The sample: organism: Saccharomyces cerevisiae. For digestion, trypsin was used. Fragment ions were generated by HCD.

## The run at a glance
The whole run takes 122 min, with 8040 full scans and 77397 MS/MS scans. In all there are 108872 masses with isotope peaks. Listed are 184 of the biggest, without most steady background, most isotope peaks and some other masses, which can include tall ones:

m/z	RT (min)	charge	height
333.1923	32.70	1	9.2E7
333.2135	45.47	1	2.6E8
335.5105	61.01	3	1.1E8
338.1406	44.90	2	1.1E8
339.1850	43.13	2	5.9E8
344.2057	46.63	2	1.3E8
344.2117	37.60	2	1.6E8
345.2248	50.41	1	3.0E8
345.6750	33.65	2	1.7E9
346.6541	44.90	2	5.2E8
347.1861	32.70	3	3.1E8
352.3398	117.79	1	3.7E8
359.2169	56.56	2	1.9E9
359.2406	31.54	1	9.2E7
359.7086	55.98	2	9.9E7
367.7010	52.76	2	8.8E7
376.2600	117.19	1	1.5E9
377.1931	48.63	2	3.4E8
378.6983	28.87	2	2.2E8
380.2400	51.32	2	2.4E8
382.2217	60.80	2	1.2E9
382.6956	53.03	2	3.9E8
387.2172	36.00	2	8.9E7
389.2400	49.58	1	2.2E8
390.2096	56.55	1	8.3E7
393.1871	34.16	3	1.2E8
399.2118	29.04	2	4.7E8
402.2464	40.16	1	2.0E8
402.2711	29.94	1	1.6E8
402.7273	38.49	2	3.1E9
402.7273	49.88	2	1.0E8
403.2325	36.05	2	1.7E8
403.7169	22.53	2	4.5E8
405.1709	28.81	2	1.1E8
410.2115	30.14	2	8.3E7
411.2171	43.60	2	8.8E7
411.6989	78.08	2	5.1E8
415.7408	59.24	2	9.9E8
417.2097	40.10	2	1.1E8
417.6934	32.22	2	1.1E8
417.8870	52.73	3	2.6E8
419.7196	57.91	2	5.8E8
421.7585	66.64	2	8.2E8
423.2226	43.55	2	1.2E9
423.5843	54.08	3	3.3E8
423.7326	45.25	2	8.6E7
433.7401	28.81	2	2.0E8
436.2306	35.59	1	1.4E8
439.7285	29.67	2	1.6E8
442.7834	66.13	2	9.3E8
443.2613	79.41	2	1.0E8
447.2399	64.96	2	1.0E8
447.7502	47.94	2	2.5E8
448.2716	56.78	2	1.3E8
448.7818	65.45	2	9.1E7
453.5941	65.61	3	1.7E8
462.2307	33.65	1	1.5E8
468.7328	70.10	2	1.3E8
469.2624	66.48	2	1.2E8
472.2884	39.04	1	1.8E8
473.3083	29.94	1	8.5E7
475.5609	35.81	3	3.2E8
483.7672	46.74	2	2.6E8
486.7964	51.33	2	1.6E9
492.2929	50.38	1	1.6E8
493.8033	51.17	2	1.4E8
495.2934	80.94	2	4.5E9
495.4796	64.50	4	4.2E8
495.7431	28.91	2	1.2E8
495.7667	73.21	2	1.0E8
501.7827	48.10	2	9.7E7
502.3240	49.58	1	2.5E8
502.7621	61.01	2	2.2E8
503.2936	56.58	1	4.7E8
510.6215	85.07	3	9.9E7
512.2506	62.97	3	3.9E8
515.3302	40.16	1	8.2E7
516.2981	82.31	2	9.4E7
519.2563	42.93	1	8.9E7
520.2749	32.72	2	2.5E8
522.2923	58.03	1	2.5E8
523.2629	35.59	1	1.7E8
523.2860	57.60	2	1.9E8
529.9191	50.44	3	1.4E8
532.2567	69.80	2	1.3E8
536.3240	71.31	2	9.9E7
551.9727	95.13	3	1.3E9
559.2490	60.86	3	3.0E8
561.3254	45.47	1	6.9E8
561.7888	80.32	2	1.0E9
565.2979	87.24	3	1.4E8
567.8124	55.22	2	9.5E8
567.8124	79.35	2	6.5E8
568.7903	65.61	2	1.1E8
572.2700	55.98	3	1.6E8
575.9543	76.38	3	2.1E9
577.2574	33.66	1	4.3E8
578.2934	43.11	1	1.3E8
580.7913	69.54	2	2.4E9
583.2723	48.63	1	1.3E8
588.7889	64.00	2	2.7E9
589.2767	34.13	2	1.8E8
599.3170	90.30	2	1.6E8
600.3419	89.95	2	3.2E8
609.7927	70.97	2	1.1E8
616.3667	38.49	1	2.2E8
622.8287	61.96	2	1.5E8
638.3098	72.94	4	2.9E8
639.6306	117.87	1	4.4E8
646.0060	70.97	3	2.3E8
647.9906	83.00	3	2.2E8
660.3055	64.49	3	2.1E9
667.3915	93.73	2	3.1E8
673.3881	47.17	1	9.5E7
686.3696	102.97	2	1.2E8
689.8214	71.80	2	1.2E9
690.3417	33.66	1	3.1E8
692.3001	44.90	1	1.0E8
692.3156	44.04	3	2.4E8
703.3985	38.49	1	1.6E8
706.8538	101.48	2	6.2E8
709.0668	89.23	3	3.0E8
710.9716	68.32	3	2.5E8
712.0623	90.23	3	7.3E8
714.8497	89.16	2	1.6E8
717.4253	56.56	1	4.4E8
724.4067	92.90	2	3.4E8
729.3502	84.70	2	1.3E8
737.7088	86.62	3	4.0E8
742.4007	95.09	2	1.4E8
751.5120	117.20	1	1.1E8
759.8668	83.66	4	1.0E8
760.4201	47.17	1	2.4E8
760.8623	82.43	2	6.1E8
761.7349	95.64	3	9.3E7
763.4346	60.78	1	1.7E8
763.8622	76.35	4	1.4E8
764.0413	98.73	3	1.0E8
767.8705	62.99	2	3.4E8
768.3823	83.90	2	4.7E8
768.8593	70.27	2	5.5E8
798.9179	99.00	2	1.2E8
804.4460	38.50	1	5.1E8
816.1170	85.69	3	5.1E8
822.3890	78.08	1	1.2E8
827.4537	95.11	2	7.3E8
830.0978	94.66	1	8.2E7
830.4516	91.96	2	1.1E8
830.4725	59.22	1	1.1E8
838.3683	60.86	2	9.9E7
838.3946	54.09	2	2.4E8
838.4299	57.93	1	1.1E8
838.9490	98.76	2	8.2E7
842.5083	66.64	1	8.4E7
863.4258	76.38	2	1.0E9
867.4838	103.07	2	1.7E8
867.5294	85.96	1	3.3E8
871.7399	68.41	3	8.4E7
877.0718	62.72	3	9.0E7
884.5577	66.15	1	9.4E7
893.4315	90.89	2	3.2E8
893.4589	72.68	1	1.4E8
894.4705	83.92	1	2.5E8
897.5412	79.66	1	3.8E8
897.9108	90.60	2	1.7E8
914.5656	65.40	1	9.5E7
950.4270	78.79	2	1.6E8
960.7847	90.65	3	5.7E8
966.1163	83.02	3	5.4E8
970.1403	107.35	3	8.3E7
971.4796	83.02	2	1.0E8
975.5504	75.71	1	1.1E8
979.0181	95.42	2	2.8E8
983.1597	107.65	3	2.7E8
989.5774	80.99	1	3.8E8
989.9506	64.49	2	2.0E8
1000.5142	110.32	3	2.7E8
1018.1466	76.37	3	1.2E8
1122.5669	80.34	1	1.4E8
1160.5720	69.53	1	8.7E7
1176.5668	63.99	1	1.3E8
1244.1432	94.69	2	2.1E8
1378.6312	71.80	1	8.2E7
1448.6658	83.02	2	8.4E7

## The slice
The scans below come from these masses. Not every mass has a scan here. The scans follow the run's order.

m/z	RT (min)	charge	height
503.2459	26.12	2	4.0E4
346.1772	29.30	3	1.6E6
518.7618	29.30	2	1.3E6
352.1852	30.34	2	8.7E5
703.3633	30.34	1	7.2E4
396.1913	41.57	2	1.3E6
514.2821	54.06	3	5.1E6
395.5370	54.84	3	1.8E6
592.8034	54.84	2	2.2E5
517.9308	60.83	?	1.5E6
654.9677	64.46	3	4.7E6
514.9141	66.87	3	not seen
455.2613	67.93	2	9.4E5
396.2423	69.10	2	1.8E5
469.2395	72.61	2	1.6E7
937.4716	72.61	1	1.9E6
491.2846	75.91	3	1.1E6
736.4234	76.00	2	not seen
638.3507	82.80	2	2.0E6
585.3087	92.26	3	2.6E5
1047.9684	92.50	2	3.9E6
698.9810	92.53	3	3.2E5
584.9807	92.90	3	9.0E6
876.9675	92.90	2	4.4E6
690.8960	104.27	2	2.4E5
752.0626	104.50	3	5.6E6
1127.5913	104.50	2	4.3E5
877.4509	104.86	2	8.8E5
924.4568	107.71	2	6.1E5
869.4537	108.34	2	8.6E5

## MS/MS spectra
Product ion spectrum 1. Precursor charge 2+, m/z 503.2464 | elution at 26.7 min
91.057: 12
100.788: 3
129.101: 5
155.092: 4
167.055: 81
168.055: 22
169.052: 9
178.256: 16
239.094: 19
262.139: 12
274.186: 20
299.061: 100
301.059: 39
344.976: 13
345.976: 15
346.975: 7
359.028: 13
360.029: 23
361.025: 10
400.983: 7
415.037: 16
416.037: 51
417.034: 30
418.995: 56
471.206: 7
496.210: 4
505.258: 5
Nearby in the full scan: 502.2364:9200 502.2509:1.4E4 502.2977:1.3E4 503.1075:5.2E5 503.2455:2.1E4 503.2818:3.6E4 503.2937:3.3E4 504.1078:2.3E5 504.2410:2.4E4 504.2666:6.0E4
Marked peaks: y2 262.14 | y4 505.26 | y1-H2O 129.10
Proposed sequence: KQDEDKDK (40%)

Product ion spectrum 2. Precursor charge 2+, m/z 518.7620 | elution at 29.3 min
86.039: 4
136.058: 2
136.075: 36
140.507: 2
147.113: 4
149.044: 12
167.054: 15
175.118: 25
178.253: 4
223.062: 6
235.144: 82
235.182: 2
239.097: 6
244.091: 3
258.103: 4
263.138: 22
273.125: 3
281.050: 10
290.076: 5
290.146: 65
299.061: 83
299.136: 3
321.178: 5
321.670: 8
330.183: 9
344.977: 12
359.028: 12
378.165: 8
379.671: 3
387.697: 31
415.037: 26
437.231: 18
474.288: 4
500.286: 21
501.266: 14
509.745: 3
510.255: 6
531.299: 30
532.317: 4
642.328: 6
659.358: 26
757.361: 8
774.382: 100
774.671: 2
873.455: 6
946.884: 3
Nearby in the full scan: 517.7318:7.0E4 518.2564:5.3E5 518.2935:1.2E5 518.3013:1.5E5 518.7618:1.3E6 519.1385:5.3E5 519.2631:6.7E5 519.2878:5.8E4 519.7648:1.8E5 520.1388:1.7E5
Marked peaks: y1 175.12 | y5 531.30 | y6 659.36 | y6^2 330.18 | y7 774.38 | y7^2 387.70 | y8 873.46 | y8^2 437.23 | b2 263.14 | b3 378.17 | y6-NH3 642.33 | y6-NH3^2 321.67 | y7-NH3 757.36 | a2 235.14 | precursor-NH3^2 510.26 | int DQ 244.09 | imm Y 136.08
Proposed sequence: YVDQGGNKR (99%)

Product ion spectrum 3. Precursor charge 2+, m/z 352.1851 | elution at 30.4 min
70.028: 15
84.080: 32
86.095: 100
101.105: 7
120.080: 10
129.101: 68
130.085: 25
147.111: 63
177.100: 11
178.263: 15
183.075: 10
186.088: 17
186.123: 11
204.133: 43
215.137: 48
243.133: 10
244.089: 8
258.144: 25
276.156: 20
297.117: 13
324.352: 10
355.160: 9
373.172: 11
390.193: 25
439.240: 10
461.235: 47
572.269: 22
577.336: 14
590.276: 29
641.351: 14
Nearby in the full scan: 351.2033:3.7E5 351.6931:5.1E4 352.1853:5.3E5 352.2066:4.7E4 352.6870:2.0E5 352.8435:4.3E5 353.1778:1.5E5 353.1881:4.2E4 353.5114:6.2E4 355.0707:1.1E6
Marked peaks: y1 147.11 | y2 276.16 | y4 390.19 | y5 461.24 | y6 590.28 | b2 243.13 | y1-H2O 129.10 | y1-NH3 130.09 | y2-H2O 258.14 | y4-NH3 373.17 | y6-H2O 572.27 | a2 215.14 | int AGG 186.09 | imm K-NH3 84.08 | imm L/I 86.10
Proposed sequence: LEAGGEK (90%)

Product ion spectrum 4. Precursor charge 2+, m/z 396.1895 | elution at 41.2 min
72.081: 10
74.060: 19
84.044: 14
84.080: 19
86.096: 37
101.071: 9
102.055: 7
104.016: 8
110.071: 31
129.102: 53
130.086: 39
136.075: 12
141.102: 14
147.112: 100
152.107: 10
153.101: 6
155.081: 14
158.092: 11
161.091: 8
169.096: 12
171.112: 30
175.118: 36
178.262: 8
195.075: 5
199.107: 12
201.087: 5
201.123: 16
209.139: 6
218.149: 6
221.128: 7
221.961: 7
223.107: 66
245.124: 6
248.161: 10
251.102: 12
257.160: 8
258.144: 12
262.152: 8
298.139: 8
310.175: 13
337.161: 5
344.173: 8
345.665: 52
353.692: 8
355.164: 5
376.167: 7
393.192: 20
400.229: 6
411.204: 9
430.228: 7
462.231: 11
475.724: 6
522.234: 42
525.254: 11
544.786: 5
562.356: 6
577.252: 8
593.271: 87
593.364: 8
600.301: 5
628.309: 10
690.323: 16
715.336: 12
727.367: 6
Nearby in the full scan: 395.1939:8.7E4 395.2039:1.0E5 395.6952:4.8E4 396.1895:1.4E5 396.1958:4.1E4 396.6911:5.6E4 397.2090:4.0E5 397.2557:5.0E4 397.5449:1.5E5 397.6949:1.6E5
Marked peaks: y1 175.12 | y2 262.15 | y3 393.19 | y4 522.23 | y5 593.27 | y6 690.32 | y6^2 345.67 | b2 199.11 | y1-NH3 158.09 | y2-NH3 245.12 | y3-NH3 376.17 | a1 74.06 | a2 171.11 | int PAE 298.14 | imm E-H2O 84.04 | imm E 102.06
Proposed sequence: TPAEMSR (99%)

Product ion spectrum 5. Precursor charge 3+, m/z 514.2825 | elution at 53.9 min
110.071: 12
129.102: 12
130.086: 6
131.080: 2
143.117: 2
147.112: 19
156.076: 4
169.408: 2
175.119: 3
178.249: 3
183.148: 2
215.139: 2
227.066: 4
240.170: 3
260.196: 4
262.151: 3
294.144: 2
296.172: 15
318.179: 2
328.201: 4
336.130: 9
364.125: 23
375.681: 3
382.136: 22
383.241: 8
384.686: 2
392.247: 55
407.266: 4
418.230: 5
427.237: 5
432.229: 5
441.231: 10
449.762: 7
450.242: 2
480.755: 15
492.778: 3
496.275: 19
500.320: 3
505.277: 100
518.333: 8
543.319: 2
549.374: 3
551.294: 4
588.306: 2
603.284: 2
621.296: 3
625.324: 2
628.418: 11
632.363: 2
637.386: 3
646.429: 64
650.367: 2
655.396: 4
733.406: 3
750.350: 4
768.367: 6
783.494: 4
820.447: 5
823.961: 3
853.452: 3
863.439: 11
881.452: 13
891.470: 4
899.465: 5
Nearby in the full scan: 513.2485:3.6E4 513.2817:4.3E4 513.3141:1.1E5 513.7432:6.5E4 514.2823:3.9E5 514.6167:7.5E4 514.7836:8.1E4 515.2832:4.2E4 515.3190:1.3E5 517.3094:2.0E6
Marked peaks: y1 147.11 | y2 260.20 | y5 632.36 | y6 733.41 | y7 820.45 | y8 891.47 | b6 551.29 | b7 650.37 | y1-H2O 129.10 | y1-NH3 130.09 | imm H 110.07
Proposed sequence: GAHTIAVASTDEKLK (90%)

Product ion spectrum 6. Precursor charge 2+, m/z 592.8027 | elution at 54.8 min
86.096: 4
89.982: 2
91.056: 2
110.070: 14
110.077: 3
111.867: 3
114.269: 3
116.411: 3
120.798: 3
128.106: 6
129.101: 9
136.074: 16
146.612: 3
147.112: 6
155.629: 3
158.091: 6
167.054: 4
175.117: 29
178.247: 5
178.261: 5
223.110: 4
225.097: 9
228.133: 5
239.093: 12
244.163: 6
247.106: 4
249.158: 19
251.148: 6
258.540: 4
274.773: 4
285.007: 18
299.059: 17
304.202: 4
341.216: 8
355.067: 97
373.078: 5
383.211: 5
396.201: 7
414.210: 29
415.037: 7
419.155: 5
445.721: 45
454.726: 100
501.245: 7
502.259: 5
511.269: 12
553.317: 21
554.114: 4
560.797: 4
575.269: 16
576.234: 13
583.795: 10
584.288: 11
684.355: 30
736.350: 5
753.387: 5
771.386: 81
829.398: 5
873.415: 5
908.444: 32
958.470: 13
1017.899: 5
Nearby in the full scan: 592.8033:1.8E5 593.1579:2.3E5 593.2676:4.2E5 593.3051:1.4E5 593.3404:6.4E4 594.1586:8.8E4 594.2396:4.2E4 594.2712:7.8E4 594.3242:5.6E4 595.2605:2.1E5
Marked peaks: y1 175.12 | y3 383.21 | y5 553.32 | y6 684.36 | y7 771.39 | y8 908.44 | y8^2 454.73 | y9^2 511.27 | b3 414.21 | b4 501.25 | b8 873.42 | y1-NH3 158.09 | y8-H2O^2 445.72 | y9-H2O^2 502.26 | b3-H2O 396.20 | a2 249.16 | precursor-H2O^2 583.80 | precursor-NH3^2 584.29 | int HS 225.10 | int LH 251.15 | imm L/I 86.10 | imm H 110.07 | imm Y 136.07
Proposed sequence: YLHSMGLAHR (99%)

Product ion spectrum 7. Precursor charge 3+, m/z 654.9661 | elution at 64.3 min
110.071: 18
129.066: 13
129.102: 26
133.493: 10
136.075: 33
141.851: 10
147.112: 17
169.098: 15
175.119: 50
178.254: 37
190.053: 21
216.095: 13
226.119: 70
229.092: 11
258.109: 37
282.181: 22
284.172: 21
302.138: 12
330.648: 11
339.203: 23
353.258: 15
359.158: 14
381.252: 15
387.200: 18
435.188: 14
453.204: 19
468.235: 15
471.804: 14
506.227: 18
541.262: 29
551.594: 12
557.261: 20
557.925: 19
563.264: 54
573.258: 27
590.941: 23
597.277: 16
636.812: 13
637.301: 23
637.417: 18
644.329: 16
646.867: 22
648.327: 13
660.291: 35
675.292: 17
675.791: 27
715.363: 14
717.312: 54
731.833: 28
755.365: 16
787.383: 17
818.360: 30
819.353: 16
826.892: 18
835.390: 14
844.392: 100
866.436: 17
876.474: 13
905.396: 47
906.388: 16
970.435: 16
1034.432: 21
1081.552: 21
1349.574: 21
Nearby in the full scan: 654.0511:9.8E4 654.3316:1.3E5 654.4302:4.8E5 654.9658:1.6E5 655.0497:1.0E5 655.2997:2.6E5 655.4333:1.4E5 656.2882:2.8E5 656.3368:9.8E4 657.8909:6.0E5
Marked peaks: y1 175.12 | y5 573.26 | y6 660.29 | y6^2 330.65 | y7 717.31 | y7^2 359.16 | y8 818.36 | y9 905.40 | y9^2 453.20 | y10 1034.43 | y13 1349.57 | y13^2 675.29 | y14^2 731.83 | y16^2 844.39 | y16^3 563.26 | y10-CH4SO 970.44 | y16-H2O^2 835.39 | b3-H2O 258.11 | int PQI 339.20 | int PQISD 541.26 | imm H 110.07 | y13^2+i 675.79
Proposed sequence: SSTPQISDIESTGSGGM[Oxidation]HR (99%)

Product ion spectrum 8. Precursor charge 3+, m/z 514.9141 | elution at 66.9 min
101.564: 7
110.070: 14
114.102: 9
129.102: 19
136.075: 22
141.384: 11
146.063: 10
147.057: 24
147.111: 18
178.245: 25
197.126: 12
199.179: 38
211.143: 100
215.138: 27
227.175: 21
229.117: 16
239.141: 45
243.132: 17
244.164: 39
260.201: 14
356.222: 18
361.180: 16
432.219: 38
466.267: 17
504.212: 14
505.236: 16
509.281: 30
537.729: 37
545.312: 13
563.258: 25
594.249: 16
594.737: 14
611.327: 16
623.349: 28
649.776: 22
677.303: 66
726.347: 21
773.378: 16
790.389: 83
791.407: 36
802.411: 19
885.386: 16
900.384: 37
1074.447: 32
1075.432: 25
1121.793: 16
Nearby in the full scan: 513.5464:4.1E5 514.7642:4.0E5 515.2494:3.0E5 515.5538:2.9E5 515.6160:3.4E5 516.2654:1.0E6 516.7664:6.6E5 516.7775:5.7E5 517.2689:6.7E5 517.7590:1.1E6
Marked peaks: y1 147.11 | y2 244.16 | y5 611.33 | y6 726.35 | y7 900.38 | y8 1074.45 | y8^2 537.73 | b2 227.18 | b3 356.22 | y1-H2O 129.10 | y10-H2O^2 649.78 | a2 199.18 | imm H 110.07
Proposed sequence: ILEIC[+71.0371]C[+71.0371]DETHPK (90%)

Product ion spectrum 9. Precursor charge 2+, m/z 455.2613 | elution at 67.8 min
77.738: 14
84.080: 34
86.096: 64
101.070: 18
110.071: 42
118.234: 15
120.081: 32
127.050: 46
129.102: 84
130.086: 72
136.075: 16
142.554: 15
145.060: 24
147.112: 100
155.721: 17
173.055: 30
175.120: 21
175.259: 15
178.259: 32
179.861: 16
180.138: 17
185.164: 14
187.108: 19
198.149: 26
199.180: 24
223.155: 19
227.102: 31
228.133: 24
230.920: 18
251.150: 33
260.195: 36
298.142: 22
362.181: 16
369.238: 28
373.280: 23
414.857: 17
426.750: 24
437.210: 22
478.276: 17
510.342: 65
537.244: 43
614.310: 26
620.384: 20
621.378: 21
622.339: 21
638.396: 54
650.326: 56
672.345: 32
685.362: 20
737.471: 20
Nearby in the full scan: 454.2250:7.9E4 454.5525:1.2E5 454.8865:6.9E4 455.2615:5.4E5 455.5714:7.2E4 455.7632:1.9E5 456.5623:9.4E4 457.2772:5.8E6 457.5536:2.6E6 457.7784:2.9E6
Marked peaks: y1 147.11 | y2 260.20 | y3 373.28 | y4 510.34 | y5 638.40 | y6 737.47 | y6^2 369.24 | y7^2 426.75 | b2 173.06 | b5 537.24 | b6 650.33 | y1-H2O 129.10 | y1-NH3 130.09 | y5-NH3 621.38 | a2 145.06 | int HI-CO 223.16 | int VQ 228.13 | int HI 251.15 | int VQHI 478.28 | imm K-NH3 84.08 | imm L/I 86.10 | imm Q 101.07 | imm H 110.07
Proposed sequence: GDVQHIIK (99%)

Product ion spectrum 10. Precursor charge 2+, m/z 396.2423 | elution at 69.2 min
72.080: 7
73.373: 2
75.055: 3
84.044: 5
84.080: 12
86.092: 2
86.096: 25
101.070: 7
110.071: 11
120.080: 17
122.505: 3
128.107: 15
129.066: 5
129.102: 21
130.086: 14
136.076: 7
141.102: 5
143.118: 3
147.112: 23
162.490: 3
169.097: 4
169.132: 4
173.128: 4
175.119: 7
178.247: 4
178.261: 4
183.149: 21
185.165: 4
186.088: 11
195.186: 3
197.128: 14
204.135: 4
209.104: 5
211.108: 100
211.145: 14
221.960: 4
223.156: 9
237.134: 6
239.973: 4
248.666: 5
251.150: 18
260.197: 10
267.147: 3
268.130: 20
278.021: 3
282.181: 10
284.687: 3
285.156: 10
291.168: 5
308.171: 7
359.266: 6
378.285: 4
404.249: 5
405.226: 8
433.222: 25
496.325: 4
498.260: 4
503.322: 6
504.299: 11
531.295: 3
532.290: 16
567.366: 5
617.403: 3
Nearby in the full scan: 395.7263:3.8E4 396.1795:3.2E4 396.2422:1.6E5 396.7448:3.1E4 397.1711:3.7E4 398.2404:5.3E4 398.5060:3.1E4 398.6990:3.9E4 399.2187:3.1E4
Marked peaks: y1 147.11 | y2 260.20 | y3 359.27 | y4 496.33 | y4^2 248.67 | y5 567.37 | b4 433.22 | b5 532.29 | y1-H2O 129.10 | y1-NH3 130.09 | a1 84.04 | a2 197.13 | a4 405.23 | int AHV 308.17 | imm V 72.08 | imm K-NH3 84.08 | imm L/I 86.10 | imm Q 101.07 | imm H 110.07
Proposed sequence: [Gln->pyro-Glu]-QIAHVLK (99%)

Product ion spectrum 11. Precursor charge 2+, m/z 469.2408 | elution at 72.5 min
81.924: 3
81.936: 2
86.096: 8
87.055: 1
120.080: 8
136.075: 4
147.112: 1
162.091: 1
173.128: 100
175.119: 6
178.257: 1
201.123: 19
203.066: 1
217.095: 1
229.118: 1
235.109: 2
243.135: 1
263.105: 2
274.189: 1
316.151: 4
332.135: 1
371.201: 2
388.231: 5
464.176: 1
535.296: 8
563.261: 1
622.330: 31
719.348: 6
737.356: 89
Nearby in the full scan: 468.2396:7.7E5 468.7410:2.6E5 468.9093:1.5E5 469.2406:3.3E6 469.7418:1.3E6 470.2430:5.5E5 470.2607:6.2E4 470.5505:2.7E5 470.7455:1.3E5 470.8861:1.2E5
Marked peaks: y1 175.12 | y2 274.19 | y3 388.23 | y4 535.30 | y5 622.33 | y6 737.36 | b2 201.12 | b3 316.15 | y3-NH3 371.20 | y6-H2O 719.35 | a2 173.13 | int DS 203.07 | int SF-H2O 217.10 | int LD 229.12 | int SF 235.11 | int DSFN 464.18 | imm L/I 86.10 | imm N 87.06 | imm F 120.08
Proposed sequence: SLDSFNVR (99%)

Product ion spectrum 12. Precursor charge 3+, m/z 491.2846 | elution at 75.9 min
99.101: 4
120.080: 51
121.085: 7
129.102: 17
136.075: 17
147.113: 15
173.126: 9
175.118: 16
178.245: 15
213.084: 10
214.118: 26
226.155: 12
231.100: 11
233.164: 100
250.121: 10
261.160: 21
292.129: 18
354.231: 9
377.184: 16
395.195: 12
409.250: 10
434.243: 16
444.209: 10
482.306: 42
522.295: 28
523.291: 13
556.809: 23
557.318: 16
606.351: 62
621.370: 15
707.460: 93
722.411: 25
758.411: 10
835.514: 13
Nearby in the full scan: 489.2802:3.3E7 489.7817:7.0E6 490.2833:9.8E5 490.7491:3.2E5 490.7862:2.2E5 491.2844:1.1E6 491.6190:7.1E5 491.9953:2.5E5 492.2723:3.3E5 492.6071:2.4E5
Marked peaks: y1 175.12 | y4 482.31 | y6 707.46 | y6^2 354.23 | y7 835.51 | y9^2 556.81 | y10^2 606.35 | b2 261.16 | a2 233.16 | int VN 214.12 | int PK 226.16 | int YQ 292.13 | int VNY 377.18 | imm F 120.08 | imm Y 136.08
Proposed sequence: FIVNYQPKPPIR (99%)

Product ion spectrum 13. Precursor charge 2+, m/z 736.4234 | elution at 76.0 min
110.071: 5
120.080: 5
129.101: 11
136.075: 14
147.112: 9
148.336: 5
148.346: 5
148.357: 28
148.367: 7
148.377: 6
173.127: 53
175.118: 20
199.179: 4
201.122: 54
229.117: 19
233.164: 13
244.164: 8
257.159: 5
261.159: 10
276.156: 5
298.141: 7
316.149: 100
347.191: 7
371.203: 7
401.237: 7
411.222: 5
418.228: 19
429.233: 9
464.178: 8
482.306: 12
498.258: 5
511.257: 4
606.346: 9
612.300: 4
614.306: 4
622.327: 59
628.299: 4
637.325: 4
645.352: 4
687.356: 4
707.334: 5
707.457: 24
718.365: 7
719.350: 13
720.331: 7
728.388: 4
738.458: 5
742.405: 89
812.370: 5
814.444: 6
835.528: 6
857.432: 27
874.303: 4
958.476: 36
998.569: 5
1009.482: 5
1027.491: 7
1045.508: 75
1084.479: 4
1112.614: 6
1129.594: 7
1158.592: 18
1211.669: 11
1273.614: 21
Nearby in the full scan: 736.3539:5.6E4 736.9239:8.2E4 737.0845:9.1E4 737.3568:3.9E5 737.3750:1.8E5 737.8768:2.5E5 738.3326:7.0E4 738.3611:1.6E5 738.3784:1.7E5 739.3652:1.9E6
The same neutral mass as scan 12, at another charge and at about the same time. Recurring here: scan 12's b2, y1, y4, y6 and y10^2.
Marked peaks: y1 175.12 | y4 482.31 | y6 707.46 | y8 998.57 | y9 1112.61 | y10 1211.67 | y10^2 606.35 | b2 261.16 | b5 637.33 | a2 233.16 | imm F 120.08 | imm Y 136.08
Proposed sequence: FIVNYQPKPPIR (90%)

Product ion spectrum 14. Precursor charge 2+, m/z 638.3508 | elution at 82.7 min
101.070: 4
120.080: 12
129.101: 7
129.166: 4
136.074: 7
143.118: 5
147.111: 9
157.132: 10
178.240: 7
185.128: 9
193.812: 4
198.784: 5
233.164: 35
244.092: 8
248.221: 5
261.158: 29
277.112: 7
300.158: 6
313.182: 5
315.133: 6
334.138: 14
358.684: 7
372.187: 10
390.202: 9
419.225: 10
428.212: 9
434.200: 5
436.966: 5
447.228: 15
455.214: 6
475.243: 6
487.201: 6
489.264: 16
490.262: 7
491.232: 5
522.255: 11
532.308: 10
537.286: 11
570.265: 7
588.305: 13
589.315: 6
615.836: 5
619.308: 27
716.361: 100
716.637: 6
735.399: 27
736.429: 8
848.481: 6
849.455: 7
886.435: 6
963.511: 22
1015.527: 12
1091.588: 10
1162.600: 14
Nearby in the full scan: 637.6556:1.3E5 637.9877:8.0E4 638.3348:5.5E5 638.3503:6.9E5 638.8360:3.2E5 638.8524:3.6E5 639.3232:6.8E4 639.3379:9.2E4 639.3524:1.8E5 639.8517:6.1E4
Marked peaks: y1 147.11 | y2 261.16 | y3 390.20 | y4 489.26 | y6 735.40 | y7 848.48 | y8 963.51 | y9 1091.59 | y10 1162.60 | b2 185.13 | b3 313.18 | b4 428.21 | b9 1015.53 | y1-H2O 129.10 | y3-H2O 372.19 | y9-H2O^2 537.29 | a2 157.13 | imm Q 101.07 | imm F 120.08
Proposed sequence: IAQDIFVVENK (99%)

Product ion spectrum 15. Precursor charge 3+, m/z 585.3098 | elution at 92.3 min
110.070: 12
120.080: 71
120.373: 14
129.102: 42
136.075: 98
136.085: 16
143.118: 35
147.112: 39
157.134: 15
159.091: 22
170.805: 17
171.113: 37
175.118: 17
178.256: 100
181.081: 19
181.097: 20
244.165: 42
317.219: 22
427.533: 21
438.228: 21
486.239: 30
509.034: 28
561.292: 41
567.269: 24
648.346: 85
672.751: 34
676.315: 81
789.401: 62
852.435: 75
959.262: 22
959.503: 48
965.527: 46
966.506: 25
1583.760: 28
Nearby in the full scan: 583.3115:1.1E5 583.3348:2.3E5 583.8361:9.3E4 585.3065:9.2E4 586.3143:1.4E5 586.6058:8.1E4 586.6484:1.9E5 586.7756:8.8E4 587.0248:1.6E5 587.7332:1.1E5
Marked peaks: y1 147.11 | y3 317.22 | y5 561.29 | y6 676.32 | y7 789.40 | y9 959.50 | b5 648.35 | b7 852.44 | b8 965.53 | y1-H2O 129.10 | b2-NH3^2 120.08 | int GL-CO 143.12 | int GL 171.11 | imm Y 136.08
Proposed sequence: RVTQYFGLLN[Deamidated]EDLGK (98%)

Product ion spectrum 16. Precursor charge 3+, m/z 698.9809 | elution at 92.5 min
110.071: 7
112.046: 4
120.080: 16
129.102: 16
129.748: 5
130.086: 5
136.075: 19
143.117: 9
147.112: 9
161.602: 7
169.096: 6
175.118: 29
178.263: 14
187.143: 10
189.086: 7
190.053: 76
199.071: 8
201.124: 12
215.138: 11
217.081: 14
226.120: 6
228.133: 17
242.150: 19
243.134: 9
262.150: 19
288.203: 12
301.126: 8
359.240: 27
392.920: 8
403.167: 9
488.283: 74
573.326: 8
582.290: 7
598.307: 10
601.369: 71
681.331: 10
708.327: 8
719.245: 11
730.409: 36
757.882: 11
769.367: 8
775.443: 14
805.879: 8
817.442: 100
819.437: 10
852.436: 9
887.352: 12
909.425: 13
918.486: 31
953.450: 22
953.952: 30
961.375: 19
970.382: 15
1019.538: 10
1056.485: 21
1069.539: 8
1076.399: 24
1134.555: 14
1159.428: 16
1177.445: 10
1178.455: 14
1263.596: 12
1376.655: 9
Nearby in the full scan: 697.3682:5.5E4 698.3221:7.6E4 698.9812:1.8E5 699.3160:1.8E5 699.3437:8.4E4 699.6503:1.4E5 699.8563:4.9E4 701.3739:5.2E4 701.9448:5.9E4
Marked peaks: y1 175.12 | y2 288.20 | y3 359.24 | y4 488.28 | y5 601.37 | y6 730.41 | y7 817.44 | y8 918.49 | y9 1019.54 | y10 1134.56 | y11 1263.60 | y16^2 953.45 | b1 190.05 | b5 719.25 | b7 961.38 | b8 1076.40 | b9 1177.45 | b9-H2O 1159.43 | int TS 189.09 | int DT-H2O 199.07 | int LE-CO 215.14 | int DT 217.08 | int LE 243.13 | imm H 110.07 | imm Y 136.08 | y16^2+i 953.95
Proposed sequence: [Acetyl]-M[Oxidation]NDYHLEDTTSELEALR (99%)

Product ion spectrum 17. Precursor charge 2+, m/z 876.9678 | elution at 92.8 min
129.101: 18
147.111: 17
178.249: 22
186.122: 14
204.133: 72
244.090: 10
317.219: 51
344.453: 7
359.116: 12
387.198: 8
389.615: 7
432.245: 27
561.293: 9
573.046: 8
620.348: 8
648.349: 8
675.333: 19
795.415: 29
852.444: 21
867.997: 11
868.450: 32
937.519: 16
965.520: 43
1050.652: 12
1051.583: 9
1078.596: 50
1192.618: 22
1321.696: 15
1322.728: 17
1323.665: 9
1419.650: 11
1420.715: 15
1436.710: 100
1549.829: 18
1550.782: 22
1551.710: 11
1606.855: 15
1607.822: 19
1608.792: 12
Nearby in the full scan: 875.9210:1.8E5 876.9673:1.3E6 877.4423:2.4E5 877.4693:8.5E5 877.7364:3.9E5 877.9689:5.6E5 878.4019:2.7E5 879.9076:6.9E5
Relative to scan 15, the neutral mass is about 0.99 Da lighter. Shared peaks include that scan's b5, b7, b8, y1, y3 and y5. Moved by the same mass: that scan's y6 to 675.33.
Marked peaks: y1 147.11 | y2 204.13 | y3 317.22 | y4 432.25 | y5 561.29 | y6 675.33 | b5 648.35 | b6 795.42 | b7 852.44 | b8 965.52 | b9 1078.60 | b11 1321.70 | b12 1436.71 | b13 1549.83 | y1-H2O 129.10 | y2-H2O 186.12 | a5 620.35 | precursor-NH3^2 868.45
Proposed sequence: RVTQYFGLLNEDLGK (99%)

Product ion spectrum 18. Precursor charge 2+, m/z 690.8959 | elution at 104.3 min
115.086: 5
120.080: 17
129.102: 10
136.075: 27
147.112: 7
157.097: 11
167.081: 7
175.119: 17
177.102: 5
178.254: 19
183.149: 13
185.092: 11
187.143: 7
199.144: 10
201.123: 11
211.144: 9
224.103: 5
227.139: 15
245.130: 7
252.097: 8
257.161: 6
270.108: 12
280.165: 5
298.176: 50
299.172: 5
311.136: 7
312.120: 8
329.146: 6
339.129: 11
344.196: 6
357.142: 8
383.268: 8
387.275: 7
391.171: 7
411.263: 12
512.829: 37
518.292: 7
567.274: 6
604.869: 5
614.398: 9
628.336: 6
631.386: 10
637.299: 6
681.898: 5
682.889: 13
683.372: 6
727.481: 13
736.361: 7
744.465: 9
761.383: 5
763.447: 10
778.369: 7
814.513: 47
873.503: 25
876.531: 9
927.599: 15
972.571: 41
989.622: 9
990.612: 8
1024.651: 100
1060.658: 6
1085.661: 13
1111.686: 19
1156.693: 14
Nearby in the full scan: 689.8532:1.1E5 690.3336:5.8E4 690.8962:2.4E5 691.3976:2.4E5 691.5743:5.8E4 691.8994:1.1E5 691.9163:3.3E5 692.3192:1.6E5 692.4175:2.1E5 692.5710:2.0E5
Marked peaks: y1 175.12 | y3 387.28 | y5 614.40 | y6 727.48 | y7 814.51 | y8 927.60 | y9 1024.65 | y9^2 512.83 | y10 1111.69 | y11^2 604.87 | b3 270.11 | b4 357.14 | b6 567.27 | y2-NH3 257.16 | b3-H2O 252.10 | b4-H2O 339.13 | a4 329.15 | precursor-H2O^2 681.90 | int SPL-H2O 280.17 | int SPL 298.18 | int PLSL 411.26
Proposed sequence: DGPSPLSLNLLVR (99%)

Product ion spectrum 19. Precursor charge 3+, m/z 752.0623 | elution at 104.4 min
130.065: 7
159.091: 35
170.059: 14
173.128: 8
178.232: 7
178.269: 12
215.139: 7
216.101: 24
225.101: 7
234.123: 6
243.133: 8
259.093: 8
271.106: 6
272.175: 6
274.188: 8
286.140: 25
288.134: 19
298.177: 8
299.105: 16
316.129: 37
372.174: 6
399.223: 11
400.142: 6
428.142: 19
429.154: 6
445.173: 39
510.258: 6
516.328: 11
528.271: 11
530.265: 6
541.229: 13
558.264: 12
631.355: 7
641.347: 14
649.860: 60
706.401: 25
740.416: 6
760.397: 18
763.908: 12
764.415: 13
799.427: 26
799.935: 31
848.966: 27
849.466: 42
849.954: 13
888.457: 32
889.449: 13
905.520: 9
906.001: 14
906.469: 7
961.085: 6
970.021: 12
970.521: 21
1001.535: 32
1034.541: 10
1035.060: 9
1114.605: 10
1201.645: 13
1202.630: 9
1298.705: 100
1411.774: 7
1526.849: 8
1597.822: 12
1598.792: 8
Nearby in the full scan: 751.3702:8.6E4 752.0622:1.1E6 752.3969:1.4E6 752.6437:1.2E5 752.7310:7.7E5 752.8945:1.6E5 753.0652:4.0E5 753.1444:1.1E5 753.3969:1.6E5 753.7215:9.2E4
Marked peaks: y2 274.19 | y4 516.33 | y5 631.36 | y6 760.40 | y7 888.46 | y8 1001.54 | y9 1114.61 | y10 1201.65 | y11 1298.71 | y11^2 649.86 | y12 1411.77 | y12^2 706.40 | y13^2 763.91 | y14^2 799.43 | y15^2 848.97 | y16^2 905.52 | y17^2 970.02 | y18^2 1034.54 | b2 316.13 | b3 445.17 | b4 558.26 | y11-NH3^2 641.35 | a2 288.13 | a4 530.27 | int EI-CO 215.14 | int EI 243.13 | int EE 259.09 | int VAD 286.14 | int LPS 298.18 | int EEI 372.17 | int IVAD 399.22 | imm W 159.09 | y13^2+i 764.42 | y14^2+i 799.94 | y15^2+i 849.47 | y17^2+i 970.52
Proposed sequence: WEEIVADLPSLLQEDNKVR (99%)

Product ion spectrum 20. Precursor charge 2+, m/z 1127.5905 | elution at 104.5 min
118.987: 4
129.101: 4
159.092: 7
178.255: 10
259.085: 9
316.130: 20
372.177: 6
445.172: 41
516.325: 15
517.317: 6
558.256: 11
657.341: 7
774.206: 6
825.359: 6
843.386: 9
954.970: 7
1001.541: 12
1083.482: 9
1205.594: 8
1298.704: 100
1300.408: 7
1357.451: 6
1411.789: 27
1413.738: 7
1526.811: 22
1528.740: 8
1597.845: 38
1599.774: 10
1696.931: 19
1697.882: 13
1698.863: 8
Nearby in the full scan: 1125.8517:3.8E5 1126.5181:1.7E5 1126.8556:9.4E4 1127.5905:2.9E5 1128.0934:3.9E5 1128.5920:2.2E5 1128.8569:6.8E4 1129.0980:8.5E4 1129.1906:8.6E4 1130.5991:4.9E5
The same neutral mass as scan 19, in a different charge state and at about the same time. The peaks in common include that scan's b2, b3, b4, y4, y8, y11 and y12.
Marked peaks: y4 516.33 | y8 1001.54 | y11 1298.70 | y12 1411.79 | y13 1526.81 | y14 1597.85 | y15 1696.93 | b2 316.13 | b3 445.17 | b4 558.26 | b7 843.39 | int EEI 372.18 | imm W 159.09
Proposed sequence: WEEIVADLPSLLQEDNKVR (99%)

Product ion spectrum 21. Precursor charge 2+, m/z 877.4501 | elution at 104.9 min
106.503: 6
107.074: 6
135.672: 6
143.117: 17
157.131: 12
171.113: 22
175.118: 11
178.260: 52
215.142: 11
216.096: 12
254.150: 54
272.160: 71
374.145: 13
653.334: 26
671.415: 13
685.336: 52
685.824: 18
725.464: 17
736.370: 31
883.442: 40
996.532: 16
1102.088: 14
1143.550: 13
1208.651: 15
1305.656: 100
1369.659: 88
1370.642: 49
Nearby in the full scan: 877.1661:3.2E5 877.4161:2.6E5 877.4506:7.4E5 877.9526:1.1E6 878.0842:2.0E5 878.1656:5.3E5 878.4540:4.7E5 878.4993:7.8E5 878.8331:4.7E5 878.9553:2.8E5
Marked peaks: y1 175.12 | y6 736.37 | y7 883.44 | y8 996.53 | y9 1143.55 | y11 1369.66 | y11^2 685.34 | b2 171.11 | b3 272.16 | y11-CH4SO 1305.66 | y11-CH4SO^2 653.33 | b3-H2O 254.15 | a2 143.12
Proposed sequence: GLTLPEM[Oxidation]IFGNNYIR (99%)

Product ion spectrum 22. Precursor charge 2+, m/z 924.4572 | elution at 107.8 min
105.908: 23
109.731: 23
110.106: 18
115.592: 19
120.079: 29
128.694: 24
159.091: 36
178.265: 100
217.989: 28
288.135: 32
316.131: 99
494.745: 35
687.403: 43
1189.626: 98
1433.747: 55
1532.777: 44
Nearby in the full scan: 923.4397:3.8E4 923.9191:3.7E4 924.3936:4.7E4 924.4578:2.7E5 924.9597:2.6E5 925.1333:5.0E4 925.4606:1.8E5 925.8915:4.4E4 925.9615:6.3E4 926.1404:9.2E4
Marked peaks: y6 687.40 | y10 1189.63 | y13 1532.78 | b2 316.13 | a2 288.14 | imm W 159.09
Proposed sequence: WEVDEPEYILENALK (60%)

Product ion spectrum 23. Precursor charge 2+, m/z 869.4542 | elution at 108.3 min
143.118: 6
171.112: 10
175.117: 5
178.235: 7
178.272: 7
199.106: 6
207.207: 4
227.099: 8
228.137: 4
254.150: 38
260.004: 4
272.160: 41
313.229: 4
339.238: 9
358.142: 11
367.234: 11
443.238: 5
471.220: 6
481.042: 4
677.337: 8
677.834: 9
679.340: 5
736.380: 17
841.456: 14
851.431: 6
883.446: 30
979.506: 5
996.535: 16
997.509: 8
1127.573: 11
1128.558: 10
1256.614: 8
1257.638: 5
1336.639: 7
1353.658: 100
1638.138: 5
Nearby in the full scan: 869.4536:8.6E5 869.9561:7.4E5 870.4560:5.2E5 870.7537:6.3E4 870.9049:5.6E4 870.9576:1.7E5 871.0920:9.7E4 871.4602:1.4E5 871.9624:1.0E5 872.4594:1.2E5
Against scan 21, this peptide measures about 15.99 Da lighter. Shared peaks include scan 21's b2, b3, y1, y6, y7 and y8. Shifted by that mass, divided by the ion's charge: that scan's y9 to 1127.57, y11 to 1353.66, y11^2 to 677.34.
Marked peaks: y1 175.12 | y5 679.34 | y6 736.38 | y7 883.45 | y8 996.54 | y9 1127.57 | y10 1256.61 | y11 1353.66 | y11^2 677.34 | b2 171.11 | b3 272.16 | y8-NH3 979.51 | y11-NH3 1336.64 | b3-H2O 254.15 | b4-H2O 367.23 | a2 143.12 | int PEM 358.14 | y11^2+i 677.83
Proposed sequence: GLTLPEMIFGNNYIR (99%)

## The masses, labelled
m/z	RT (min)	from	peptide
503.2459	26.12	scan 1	KQDEDKDK (only a guess)
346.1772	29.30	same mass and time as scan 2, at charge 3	YVDQGGNKR
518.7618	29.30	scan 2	YVDQGGNKR
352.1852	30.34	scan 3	LEAGGEK
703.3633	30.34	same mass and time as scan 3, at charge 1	LEAGGEK
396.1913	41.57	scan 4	TPAEMSR
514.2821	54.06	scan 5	GAHTIAVASTDEKLK
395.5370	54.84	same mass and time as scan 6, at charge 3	YLHSMGLAHR
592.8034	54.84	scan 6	YLHSMGLAHR
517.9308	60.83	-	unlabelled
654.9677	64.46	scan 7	SSTPQISDIESTGSGGM[Oxidation]HR
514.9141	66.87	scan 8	ILEIC[+71.0371]C[+71.0371]DETHPK
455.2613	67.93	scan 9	GDVQHIIK
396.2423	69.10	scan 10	[Gln->pyro-Glu]-QIAHVLK
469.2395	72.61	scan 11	SLDSFNVR
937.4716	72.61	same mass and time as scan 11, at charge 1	SLDSFNVR
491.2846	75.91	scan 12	FIVNYQPKPPIR
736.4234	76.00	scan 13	FIVNYQPKPPIR
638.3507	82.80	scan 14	IAQDIFVVENK
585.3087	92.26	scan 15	RVTQYFGLLN[Deamidated]EDLGK
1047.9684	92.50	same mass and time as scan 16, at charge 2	[Acetyl]-M[Oxidation]NDYHLEDTTSELEALR
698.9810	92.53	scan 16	[Acetyl]-M[Oxidation]NDYHLEDTTSELEALR
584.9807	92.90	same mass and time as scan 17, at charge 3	RVTQYFGLLNEDLGK
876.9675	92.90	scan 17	RVTQYFGLLNEDLGK
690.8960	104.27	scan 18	DGPSPLSLNLLVR
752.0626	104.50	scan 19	WEEIVADLPSLLQEDNKVR
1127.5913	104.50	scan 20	WEEIVADLPSLLQEDNKVR
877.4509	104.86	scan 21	GLTLPEM[Oxidation]IFGNNYIR
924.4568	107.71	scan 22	WEVDEPEYILENALK (uncertain)
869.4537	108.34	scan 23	GLTLPEMIFGNNYIR